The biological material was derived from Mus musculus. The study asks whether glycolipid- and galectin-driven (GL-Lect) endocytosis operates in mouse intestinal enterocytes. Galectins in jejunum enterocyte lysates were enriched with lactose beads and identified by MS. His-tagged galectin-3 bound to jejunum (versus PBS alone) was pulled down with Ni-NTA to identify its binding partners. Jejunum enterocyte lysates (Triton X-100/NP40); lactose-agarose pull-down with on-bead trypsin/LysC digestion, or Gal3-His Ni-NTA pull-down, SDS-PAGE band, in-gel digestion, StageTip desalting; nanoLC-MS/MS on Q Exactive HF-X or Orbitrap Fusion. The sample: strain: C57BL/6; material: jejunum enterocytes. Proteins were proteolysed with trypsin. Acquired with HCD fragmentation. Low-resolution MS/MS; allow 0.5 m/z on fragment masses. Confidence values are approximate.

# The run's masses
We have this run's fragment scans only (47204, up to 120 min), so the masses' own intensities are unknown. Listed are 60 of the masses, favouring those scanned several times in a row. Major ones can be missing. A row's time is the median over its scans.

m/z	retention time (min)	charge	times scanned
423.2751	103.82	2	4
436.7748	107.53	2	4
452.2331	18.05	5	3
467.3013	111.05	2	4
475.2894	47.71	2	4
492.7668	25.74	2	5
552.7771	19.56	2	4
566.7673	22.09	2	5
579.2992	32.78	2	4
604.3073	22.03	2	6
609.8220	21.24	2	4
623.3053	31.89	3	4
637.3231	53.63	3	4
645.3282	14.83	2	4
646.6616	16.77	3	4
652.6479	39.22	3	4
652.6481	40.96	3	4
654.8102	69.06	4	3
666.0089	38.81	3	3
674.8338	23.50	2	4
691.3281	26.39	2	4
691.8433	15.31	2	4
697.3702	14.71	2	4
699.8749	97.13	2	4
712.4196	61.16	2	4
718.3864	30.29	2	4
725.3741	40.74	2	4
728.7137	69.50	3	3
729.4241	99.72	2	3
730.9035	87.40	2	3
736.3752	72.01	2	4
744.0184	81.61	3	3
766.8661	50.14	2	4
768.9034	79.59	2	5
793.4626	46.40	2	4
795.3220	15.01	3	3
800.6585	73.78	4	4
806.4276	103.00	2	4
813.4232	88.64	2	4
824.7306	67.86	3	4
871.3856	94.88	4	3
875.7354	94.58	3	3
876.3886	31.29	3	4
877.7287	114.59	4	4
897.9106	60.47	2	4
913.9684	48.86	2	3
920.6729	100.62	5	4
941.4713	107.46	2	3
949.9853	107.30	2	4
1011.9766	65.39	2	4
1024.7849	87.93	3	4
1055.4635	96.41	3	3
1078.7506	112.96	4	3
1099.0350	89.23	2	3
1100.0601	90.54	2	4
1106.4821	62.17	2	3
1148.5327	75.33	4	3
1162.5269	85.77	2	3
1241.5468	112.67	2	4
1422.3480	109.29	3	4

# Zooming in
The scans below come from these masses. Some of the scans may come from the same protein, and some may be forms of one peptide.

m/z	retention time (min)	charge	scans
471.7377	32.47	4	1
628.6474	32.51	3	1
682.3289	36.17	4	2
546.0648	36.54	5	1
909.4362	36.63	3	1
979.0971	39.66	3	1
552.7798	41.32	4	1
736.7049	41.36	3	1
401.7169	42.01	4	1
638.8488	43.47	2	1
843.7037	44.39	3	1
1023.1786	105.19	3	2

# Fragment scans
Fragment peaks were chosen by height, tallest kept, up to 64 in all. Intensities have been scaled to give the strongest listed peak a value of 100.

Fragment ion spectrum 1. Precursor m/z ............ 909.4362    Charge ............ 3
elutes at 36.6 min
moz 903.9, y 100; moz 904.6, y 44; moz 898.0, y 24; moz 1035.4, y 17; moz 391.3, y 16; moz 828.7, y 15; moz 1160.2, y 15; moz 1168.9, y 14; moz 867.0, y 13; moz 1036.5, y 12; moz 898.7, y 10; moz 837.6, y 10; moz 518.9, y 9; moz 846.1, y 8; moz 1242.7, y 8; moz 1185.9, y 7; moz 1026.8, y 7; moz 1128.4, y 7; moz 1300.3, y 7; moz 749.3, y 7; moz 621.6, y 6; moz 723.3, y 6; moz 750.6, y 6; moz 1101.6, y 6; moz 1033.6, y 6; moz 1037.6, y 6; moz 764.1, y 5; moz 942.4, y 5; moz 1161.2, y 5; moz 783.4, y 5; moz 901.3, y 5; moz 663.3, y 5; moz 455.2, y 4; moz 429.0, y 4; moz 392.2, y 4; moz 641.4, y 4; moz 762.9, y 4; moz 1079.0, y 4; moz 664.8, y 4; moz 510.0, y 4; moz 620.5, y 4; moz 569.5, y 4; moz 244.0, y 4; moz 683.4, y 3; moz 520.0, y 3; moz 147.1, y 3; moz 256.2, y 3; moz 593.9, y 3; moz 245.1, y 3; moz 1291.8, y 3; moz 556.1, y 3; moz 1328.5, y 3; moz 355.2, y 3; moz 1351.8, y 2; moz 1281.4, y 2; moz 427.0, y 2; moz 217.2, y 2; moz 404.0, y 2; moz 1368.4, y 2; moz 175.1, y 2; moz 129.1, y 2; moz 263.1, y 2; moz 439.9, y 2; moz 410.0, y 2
Matched peaks:
mz,ion
147.1,y1 +K
391.3,y3 +PF
663.3,y6 +SGK
518.9,y9++ +PFE
942.4,y16++
1035.4,y18++ +GK
828.7,y21+++ +NNW
867.0,y22+++ +D
244.0,b2 +QD
1101.6,b9
846.1,b14++
1168.9,b20++
129.1,y1-H2O
455.2,b4-NH3
903.9,parent-H2O+++
392.2,y3 isotope
Sequence: QDNNWGKEERQSAFPFESGKPFK [90%]
Source protein: Galectin-3 (Lgals3, P16110)

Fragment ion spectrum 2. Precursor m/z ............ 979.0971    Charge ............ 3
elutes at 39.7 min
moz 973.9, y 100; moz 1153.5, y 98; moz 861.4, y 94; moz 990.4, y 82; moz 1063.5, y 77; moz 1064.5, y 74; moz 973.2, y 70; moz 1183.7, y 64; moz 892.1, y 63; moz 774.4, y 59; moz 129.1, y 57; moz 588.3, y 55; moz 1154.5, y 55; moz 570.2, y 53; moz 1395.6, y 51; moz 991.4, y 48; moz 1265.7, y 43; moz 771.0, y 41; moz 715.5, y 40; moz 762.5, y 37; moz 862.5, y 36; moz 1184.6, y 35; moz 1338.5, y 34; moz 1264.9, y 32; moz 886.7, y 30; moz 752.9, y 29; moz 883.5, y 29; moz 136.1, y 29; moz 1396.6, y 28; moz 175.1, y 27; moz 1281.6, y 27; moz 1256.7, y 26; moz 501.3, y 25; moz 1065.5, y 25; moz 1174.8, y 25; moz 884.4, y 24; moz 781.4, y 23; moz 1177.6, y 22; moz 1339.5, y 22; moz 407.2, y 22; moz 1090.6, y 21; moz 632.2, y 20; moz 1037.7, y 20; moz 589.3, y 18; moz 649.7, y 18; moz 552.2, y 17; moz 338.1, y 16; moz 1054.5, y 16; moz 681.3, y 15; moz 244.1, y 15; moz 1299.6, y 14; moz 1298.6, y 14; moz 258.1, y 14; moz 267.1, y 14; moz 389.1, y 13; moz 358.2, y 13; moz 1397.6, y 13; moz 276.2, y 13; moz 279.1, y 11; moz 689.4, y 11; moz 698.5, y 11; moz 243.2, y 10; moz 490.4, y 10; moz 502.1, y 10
Matched peaks:
mz,ion
175.1,y1 +R
338.1,y2 +Y
501.3,y3 +Y
588.3,y4 +S
774.4,y5 +W
861.4,y6 +S
990.4,y7 +E
1153.5,y8 +Y
1281.6,y9 +Q
1338.5,y10 +G
1395.6,y11 +G
762.5,y12++ +Q
1090.6,y18++
1264.9,y21++ +YGE
886.7,y22+++ +K
279.1,b2 +YD
407.2,b3 +K
570.2,b4 +Y
1054.5,b9
1298.6,b11 +ED
771.0,b13++ +NQ
892.1,b16++ +GGQ
1299.6,b22++
389.1,b3-H2O
552.2,b4-H2O
649.7,b17+++ or b11++
1174.8,b20++ or y20-H2O++
1183.7,y20++ or b10
136.1,immonium Y
502.1,y3 isotope
589.3,y4 isotope
862.5,y6 isotope
991.4,y7 isotope
1154.5,y8 isotope
1339.5,y10 isotope
1396.6,y11 isotope
Sequence: YDKYGEKGLEDNQGGQYESWSYYR [99%]
Source protein: DnaJ homolog subfamily C member 10 (Dnajc10, Q9DC23)

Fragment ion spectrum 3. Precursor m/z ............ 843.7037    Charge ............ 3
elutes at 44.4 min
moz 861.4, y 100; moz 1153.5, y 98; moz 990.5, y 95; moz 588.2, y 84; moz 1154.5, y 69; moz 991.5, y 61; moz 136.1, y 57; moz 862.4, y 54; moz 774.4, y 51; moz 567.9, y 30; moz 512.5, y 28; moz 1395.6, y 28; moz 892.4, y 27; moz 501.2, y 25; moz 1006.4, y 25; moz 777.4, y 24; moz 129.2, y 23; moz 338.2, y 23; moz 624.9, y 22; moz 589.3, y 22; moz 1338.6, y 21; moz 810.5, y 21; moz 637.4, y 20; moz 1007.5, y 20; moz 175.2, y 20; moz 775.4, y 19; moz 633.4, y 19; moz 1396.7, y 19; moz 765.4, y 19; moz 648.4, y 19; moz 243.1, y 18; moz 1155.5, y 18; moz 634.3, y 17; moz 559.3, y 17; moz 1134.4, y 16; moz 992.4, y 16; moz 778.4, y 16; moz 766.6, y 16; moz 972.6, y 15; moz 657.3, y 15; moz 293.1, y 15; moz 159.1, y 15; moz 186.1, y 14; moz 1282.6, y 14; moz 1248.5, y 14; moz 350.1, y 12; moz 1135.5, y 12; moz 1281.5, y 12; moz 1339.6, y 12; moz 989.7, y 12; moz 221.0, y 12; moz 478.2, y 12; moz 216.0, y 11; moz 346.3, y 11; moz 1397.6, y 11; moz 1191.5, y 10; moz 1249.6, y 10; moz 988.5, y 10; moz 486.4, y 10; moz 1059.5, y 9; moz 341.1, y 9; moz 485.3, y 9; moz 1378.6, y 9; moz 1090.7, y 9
Relative to scan 2, the neutral mass is about 406.18 Da lighter. Shared peaks include that scan's y5, y6, y7, y8, y9, y10, y11 and y18++. Shifted by that mass, divided by the ion's charge: that scan's b9 to 648.4 (b6 here), b11 to 892.4 (b8 here), b13++ to 567.9 (b10++ here).
Matched peaks:
mz,ion
175.2,y1 +R
338.2,y2 +Y
501.2,y3 +Y
588.2,y4 +S
774.4,y5 +W
861.4,y6 +S
990.5,y7 +E
1153.5,y8 +Y
1281.5,y9 +Q
1338.6,y10 +G
1395.6,y11 +G
1090.7,y18++
221.0,b2 +YG
350.1,b3 +E
478.2,b4 +K
648.4,b6 +GL
777.4,b7 +E
892.4,b8 +D
1006.4,b9 +N
1134.4,b10 +Q
567.9,b10++
1191.5,b11 +G
1248.5,b12 +G
624.9,b12++
1378.6,y11-NH3
810.5,y13-H2O++
136.1,immonium Y
159.1,immonium W
589.3,y4 isotope
775.4,y5 isotope
778.4,b7 isotope
862.4,y6 isotope
991.5,y7 isotope
1007.5,b9 isotope
1154.5,y8 isotope
1249.6,b12 isotope
1339.6,y10 isotope
1396.7,y11 isotope
Sequence: YGEKGLEDNQGGQYESWSYYR [99%]
Source protein: DnaJ homolog subfamily C member 10 (Dnajc10, Q9DC23)

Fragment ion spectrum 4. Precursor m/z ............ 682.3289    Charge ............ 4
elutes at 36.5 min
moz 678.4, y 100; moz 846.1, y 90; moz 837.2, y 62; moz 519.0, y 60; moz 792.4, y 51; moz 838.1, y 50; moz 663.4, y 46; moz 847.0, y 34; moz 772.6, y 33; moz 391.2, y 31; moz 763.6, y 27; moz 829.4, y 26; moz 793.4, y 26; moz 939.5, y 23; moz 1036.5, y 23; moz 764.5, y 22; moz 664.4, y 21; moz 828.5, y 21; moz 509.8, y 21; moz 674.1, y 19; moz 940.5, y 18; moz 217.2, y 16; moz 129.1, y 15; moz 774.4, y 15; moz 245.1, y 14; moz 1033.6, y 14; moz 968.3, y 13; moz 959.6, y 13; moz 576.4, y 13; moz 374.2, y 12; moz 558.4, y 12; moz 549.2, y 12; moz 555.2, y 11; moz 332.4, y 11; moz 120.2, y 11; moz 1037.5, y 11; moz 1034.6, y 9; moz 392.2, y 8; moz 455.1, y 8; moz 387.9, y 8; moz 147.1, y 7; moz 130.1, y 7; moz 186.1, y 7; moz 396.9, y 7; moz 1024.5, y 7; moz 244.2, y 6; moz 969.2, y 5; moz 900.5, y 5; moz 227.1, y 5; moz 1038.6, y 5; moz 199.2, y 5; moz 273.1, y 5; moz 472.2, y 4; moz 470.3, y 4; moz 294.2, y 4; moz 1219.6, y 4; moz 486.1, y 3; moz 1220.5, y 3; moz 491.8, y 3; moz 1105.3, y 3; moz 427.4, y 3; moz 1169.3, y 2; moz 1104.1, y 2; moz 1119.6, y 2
The same neutral mass as scan 1, at another charge and at about the same time. The peaks in common include scan 1's b2, b14++, y1, y3, y6, y9++ and y21+++.
Matched peaks:
mz,ion
147.1,y1 +K
294.2,y2 +F
391.2,y3 +P
576.4,y5 +GK
663.4,y6 +S
332.4,y6++
792.4,y7 +E
396.9,y7++
939.5,y8 +F
470.3,y8++
1036.5,y9 +P
519.0,y9++
828.5,y21+++
244.2,b2 +QD
472.2,b4 +NN
772.6,b13++
846.1,b14++ +F
968.3,b16++ +PF
129.1,y1-H2O
374.2,y3-NH3
774.4,y7-H2O
227.1,b2-NH3
455.1,b4-NH3
558.4,y5-H2O or b14-H2O+++
120.2,immonium F
392.2,y3 isotope
664.4,y6 isotope
793.4,y7 isotope
1037.5,y9 isotope
Sequence: QDNNWGKEERQSAFPFESGKPFK [99%]
Source protein: Galectin-3 (Lgals3, P16110)

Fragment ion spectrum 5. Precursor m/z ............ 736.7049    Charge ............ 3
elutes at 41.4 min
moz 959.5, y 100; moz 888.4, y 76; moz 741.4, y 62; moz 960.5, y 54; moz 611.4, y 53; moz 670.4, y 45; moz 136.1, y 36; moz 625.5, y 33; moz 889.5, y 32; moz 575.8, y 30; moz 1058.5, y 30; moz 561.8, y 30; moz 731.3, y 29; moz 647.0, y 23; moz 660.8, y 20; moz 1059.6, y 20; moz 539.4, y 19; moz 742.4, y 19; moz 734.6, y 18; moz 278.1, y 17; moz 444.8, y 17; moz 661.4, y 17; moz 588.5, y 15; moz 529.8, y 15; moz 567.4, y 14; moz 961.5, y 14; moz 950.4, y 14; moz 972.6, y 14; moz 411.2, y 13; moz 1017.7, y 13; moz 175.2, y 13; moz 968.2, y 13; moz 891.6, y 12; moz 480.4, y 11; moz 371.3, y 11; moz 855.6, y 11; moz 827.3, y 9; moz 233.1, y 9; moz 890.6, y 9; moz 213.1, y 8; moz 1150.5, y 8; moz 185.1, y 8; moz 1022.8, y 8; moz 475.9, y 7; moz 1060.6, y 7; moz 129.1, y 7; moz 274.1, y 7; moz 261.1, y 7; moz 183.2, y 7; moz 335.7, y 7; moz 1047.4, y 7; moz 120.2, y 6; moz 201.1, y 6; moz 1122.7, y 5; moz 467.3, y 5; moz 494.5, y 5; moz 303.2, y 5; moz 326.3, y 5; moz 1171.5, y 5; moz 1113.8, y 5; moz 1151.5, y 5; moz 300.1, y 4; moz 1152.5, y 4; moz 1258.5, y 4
Matched peaks:
mz,ion
175.2,y1 +R
274.1,y2 +V
411.2,y3 +H
539.4,y4 +Q
670.4,y5 +M
335.7,y5++
741.4,y6 +A
371.3,y6++
888.4,y7 +F
444.8,y7++
959.5,y8 +A
480.4,y8++
1058.5,y9 +V
529.8,y9++
1171.5,y10 +L
1258.5,y11 +S
278.1,b2 +YN
950.4,b8
475.9,b8++
1150.5,b10 +SL
575.8,b10++
625.5,b11++ +V
660.8,b12++ +A
734.6,b13++ +F
968.2,b17++
1017.7,b18++ +V
261.1,b2-NH3
120.2,immonium F
136.1,immonium Y
742.4,y6 isotope
889.5,y7 isotope
960.5,y8 isotope
1059.6,y9 isotope
1151.5,b10 isotope
Sequence: YNGDRSKESLVAFAMQHVR [99%]
Source protein: DnaJ homolog subfamily C member 10 (Dnajc10, Q9DC23)

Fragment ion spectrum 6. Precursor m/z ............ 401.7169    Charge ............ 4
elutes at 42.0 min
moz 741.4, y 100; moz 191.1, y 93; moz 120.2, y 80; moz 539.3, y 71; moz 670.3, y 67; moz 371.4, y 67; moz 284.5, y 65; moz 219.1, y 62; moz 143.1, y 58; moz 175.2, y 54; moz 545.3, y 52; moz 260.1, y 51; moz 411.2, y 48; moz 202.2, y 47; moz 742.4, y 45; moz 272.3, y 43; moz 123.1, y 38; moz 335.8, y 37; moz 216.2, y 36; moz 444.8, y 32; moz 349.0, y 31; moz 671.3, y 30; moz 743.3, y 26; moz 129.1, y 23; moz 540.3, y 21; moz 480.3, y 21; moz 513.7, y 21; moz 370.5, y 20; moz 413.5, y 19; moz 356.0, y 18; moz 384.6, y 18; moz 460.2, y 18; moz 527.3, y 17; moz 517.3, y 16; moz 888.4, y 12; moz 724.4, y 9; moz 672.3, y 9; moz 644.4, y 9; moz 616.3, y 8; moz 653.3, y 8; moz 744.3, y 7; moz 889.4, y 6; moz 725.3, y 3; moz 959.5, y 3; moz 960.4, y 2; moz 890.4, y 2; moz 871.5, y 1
Matched peaks:
mz,ion
175.2,y1 +R
411.2,y3 +HV
539.3,y4 +Q
670.3,y5 +M
335.8,y5++
741.4,y6 +A
371.4,y6++
888.4,y7 +F
444.8,y7++
959.5,y8 +A
480.3,y8++
216.2,b2 +SK
545.3,b5 +ESL
644.4,b6 +V
653.3,y5-NH3
724.4,y6-NH3
527.3,b5-H2O
517.3,a5
616.3,a6
120.2,immonium F
540.3,y4 isotope
671.3,y5 isotope
725.3,y6-NH3 isotope
742.4,y6 isotope
889.4,y7 isotope
Sequence: SKESLVAFAMQHVR at M+1 [99%]
Source protein: DnaJ homolog subfamily C member 10 (Dnajc10, Q9DC23)

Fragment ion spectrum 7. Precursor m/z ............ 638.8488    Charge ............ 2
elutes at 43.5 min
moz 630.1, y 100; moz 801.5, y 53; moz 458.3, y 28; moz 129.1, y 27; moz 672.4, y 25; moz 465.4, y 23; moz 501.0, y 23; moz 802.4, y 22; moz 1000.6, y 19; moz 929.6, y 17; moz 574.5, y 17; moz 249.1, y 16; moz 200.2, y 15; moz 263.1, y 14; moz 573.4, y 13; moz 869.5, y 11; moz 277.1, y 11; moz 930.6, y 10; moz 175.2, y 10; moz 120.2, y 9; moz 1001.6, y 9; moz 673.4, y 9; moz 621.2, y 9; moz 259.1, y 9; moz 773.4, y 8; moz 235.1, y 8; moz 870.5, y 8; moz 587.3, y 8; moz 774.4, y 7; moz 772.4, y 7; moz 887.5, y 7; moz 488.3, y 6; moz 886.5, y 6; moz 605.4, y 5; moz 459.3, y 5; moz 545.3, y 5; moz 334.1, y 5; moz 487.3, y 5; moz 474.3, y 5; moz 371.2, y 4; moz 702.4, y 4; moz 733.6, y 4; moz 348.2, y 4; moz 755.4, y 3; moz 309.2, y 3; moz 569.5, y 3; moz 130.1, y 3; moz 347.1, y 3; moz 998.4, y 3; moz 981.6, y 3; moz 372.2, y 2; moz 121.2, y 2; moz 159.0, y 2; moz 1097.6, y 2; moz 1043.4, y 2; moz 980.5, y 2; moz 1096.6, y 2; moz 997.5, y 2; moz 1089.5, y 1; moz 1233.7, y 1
Matched peaks:
mz,ion
175.2,y1 +R
458.3,y4 +GLL
573.4,y5 +D
672.4,y6 +V
801.5,y7 +E
929.6,y8 +K
465.4,y8++
1000.6,y9 +A
501.0,y9++
574.5,y10++ +F
277.1,b2 +EF
348.2,b3 +A
605.4,b5 +KE
259.1,b2-H2O
587.3,b5-H2O
249.1,a2
630.1,parent-H2O++
120.2,immonium F
673.4,y6 isotope
930.6,y8 isotope
1001.6,y9 isotope
Sequence: EFAKEVDGLLR [99%]
Source protein: DnaJ homolog subfamily C member 10 (Dnajc10, Q9DC23)

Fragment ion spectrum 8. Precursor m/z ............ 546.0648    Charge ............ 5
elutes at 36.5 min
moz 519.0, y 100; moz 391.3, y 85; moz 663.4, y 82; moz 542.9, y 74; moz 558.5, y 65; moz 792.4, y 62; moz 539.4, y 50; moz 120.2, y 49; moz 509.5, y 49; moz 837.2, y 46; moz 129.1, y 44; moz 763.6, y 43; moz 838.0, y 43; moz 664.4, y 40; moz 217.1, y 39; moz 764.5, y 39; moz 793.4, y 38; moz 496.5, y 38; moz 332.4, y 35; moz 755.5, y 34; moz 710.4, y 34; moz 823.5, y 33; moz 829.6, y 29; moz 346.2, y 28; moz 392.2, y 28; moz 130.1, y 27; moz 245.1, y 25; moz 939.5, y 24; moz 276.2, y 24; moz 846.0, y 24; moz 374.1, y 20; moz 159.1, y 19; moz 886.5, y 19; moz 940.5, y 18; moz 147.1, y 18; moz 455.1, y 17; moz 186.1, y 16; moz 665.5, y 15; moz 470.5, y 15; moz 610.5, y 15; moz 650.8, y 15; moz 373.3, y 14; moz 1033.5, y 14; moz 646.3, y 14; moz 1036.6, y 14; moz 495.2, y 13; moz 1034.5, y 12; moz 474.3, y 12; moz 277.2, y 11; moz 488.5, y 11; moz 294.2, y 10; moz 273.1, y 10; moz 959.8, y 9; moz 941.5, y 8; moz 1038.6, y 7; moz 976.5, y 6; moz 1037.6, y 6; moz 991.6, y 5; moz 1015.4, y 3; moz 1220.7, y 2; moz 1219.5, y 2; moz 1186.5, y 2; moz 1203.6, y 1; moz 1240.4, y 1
Same neutral mass as scan 1, at another charge and at about the same time. Shared peaks include scan 1's b14++, y1, y3 and y6.
Matched peaks:
mz,ion
147.1,y1 +K
294.2,y2 +F
391.3,y3 +P
663.4,y6 +SGK
332.4,y6++
792.4,y7 +E
939.5,y8 +F
470.5,y8++
1036.6,y9 +P
846.0,b14++
129.1,y1-H2O
276.2,y2-H2O
373.3,y3-H2O
374.1,y3-NH3
646.3,y6-NH3
455.1,b4-NH3
120.2,immonium F
159.1,immonium W
392.2,y3 isotope
664.4,y6 isotope
793.4,y7 isotope
940.5,y8 isotope
1037.6,y9 isotope
Sequence: QDNNWGKEERQSAFPFESGKPFK [90%]
Source protein: Galectin-3 (Lgals3, P16110)

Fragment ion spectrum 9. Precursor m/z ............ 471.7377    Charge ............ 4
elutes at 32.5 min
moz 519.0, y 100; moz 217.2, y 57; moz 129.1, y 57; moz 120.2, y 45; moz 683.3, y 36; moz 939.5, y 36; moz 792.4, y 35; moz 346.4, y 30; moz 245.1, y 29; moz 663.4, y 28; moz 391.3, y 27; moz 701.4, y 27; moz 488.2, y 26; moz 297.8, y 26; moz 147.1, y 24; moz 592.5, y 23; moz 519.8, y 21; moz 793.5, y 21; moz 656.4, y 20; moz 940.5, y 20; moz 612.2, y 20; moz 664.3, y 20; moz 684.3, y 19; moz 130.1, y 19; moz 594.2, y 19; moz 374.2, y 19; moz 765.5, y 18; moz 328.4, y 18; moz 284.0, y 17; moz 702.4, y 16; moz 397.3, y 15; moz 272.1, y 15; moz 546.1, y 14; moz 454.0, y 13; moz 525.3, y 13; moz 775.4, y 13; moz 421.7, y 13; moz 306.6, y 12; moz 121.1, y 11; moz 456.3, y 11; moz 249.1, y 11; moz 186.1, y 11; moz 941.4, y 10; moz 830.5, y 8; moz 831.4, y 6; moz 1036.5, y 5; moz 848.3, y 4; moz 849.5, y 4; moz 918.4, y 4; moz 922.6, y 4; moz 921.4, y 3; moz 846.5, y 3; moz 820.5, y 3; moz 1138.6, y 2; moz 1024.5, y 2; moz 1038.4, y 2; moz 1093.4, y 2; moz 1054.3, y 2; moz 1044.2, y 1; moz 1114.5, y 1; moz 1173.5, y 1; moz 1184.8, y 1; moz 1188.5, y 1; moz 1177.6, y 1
Against scan 4, this peptide measures about 842.36 Da lighter. The peaks in common include scan 4's y1, y3, y6, y7, y8, y9 and y9++.
Matched peaks:
mz,ion
147.1,y1 +K
391.3,y3 +PF
663.4,y6 +SGK
792.4,y7 +E
939.5,y8 +F
1036.5,y9 +P
519.0,y9++
346.4,y9+++
592.5,y10++ +F
272.1,b4++
701.4,b6 +SA
848.3,b7 +F
683.3,b12++
129.1,y1-H2O
374.2,y3-NH3
775.4,y7-NH3
525.3,b4-H2O
612.2,b5-H2O
830.5,b7-H2O
820.5,a7
120.2,immonium F
702.4,b6 isotope
793.5,y7 isotope
940.5,y8 isotope
Sequence: EERQSAFPFESGKPFK [99%]
Source protein: Galectin-3 (Lgals3, P16110)

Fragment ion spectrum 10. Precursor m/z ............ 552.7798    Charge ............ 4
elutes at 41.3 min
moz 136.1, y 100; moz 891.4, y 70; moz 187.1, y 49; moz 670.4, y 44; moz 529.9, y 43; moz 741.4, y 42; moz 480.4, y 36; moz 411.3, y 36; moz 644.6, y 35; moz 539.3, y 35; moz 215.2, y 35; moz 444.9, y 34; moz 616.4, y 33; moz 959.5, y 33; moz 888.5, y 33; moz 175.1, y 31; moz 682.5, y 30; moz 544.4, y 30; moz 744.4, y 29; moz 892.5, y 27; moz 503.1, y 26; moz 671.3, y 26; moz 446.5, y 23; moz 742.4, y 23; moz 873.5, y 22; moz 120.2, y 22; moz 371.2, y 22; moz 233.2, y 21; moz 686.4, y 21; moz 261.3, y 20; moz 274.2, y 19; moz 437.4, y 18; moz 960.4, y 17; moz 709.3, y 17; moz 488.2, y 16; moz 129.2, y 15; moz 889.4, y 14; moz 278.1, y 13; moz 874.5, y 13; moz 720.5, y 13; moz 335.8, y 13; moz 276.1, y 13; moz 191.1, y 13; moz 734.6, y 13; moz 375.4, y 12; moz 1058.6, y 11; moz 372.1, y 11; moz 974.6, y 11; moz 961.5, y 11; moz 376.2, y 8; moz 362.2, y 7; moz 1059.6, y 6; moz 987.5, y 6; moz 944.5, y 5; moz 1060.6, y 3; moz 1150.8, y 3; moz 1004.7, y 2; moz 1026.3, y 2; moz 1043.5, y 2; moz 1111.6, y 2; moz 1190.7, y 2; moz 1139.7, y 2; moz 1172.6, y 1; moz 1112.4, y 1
The same neutral mass as scan 5, in a different charge state and at about the same time. Recurring here: that scan's y6, y6++, y7, y7++, y8, y8++, y9 and y9++.
Matched peaks:
mz,ion
175.1,y1 +R
274.2,y2 +V
411.3,y3 +H
539.3,y4 +Q
670.4,y5 +M
335.8,y5++
741.4,y6 +A
371.2,y6++
888.5,y7 +F
444.9,y7++
959.5,y8 +A
480.4,y8++
1058.6,y9 +V
529.9,y9++
644.6,y17+++
682.5,y18+++ +N
278.1,b2 +YN
734.6,b13++
362.2,y6-H2O++
616.4,b11-H2O++
120.2,immonium F
136.1,immonium Y
742.4,y6 isotope
889.4,y7 isotope
960.4,y8 isotope
1059.6,y9 isotope
Sequence: YNGDRSKESLVAFAMQHVR [99%]
Source protein: DnaJ homolog subfamily C member 10 (Dnajc10, Q9DC23)

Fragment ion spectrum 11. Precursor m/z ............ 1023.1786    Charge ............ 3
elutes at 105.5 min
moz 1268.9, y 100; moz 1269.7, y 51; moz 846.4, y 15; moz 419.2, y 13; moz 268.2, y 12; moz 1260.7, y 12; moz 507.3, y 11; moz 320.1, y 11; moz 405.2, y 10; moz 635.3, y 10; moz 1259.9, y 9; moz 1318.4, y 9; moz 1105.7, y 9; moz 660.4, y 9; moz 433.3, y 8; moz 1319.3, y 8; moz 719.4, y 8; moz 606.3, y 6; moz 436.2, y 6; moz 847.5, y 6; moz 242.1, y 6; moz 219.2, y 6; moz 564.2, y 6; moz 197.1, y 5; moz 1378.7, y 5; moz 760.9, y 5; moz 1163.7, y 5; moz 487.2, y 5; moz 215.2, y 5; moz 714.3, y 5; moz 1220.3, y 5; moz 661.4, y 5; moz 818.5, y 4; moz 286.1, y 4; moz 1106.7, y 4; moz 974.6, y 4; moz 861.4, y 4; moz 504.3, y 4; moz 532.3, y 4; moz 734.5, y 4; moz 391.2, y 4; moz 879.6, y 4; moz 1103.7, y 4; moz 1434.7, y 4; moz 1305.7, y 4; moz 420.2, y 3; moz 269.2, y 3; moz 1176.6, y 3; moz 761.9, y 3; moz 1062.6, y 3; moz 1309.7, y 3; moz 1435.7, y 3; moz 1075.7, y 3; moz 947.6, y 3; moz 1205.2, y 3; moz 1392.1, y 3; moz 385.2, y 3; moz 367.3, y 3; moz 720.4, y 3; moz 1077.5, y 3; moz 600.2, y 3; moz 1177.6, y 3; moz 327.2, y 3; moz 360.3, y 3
Matched peaks:
mz,ion
360.3,y3 +GRK
507.3,y4 +F
564.2,y5 +G
635.3,y6 +A
734.5,y7 +V
1075.7,y10 +EVL
1105.7,y20++
1268.9,y23++ +PND
846.4,y23+++
1318.4,y24++ +V
215.2,b2 +IT
433.3,b4 +AF
532.3,b5 +V
197.1,b2-H2O
268.2,b3-H2O
405.2,a4
504.3,a5
1259.9,y23-H2O++ or y23-NH3++
Sequence: ITAFVPNDGCLNFIEENDEVLVAGFGRK [90%]
Source protein: Small ribosomal subunit protein uS12 (Rps23, P62267)

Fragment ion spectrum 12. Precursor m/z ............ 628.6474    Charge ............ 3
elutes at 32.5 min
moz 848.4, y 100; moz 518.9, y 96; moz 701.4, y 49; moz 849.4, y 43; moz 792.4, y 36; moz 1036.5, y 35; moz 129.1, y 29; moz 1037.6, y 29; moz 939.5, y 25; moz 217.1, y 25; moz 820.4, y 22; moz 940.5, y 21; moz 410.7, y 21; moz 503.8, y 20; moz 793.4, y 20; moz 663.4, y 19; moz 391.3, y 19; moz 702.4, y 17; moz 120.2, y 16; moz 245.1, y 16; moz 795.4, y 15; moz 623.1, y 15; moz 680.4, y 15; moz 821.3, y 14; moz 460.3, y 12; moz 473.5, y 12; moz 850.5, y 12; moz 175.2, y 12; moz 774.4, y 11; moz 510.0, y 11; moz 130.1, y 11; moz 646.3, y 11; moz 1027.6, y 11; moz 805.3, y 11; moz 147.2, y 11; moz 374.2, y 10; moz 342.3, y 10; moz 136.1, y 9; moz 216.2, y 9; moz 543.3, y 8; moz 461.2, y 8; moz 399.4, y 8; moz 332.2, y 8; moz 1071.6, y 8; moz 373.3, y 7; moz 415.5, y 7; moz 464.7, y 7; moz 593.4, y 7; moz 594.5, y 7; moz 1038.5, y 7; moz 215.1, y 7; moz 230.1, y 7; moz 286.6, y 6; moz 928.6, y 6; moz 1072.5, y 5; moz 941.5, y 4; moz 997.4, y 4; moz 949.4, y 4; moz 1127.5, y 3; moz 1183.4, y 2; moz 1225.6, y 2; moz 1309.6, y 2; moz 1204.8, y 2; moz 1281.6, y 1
The same neutral mass as scan 9, in a different charge state and at about the same time. The peaks in common include scan 9's b7, y1, y3, y6, y7, y8, y9 and y9++.
Matched peaks:
mz,ion
147.2,y1 +K
391.3,y3 +PF
663.4,y6 +SGK
332.2,y6++
792.4,y7 +E
939.5,y8 +F
1036.5,y9 +P
518.9,y9++
543.3,b4
701.4,b6 +SA
848.4,b7 +F
473.5,b8++ +P
129.1,y1-H2O
373.3,y3-H2O
374.2,y3-NH3
774.4,y7-H2O
510.0,y9-H2O++
820.4,a7
120.2,immonium F
702.4,b6 isotope
793.4,y7 isotope
849.4,b7 isotope
1037.6,y9 isotope
Sequence: EERQSAFPFESGKPFK [99%]
Source protein: Galectin-3 (Lgals3, P16110)

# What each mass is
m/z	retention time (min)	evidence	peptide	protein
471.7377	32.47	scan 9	EERQSAFPFESGKPFK	Lgals3
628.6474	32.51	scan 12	EERQSAFPFESGKPFK	Lgals3
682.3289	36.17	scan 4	QDNNWGKEERQSAFPFESGKPFK	Lgals3
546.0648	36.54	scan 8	QDNNWGKEERQSAFPFESGKPFK	Lgals3
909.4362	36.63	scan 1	QDNNWGKEERQSAFPFESGKPFK	Lgals3
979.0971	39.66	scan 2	YDKYGEKGLEDNQGGQYESWSYYR	Dnajc10
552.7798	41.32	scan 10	YNGDRSKESLVAFAMQHVR	Dnajc10
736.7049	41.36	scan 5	YNGDRSKESLVAFAMQHVR	Dnajc10
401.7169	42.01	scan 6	SKESLVAFAMQHVR at M+1	Dnajc10
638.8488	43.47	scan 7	EFAKEVDGLLR	Dnajc10
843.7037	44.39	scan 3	YGEKGLEDNQGGQYESWSYYR	Dnajc10
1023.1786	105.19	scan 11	ITAFVPNDGCLNFIEENDEVLVAGFGRK	Rps23

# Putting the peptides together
- Scans 1, 4, 8, 9 and 12: 2 peptides of Galectin-3 (Lgals3, P16110). These scans cover residues 191-213 of its 264 residues.
- Scans 2, 3, 5, 6, 7 and 10: 5 peptides of DnaJ homolog subfamily C member 10 (Dnajc10, Q9DC23). These scans cover residues 96-119, 170-180 and 216-234 of its 793 residues.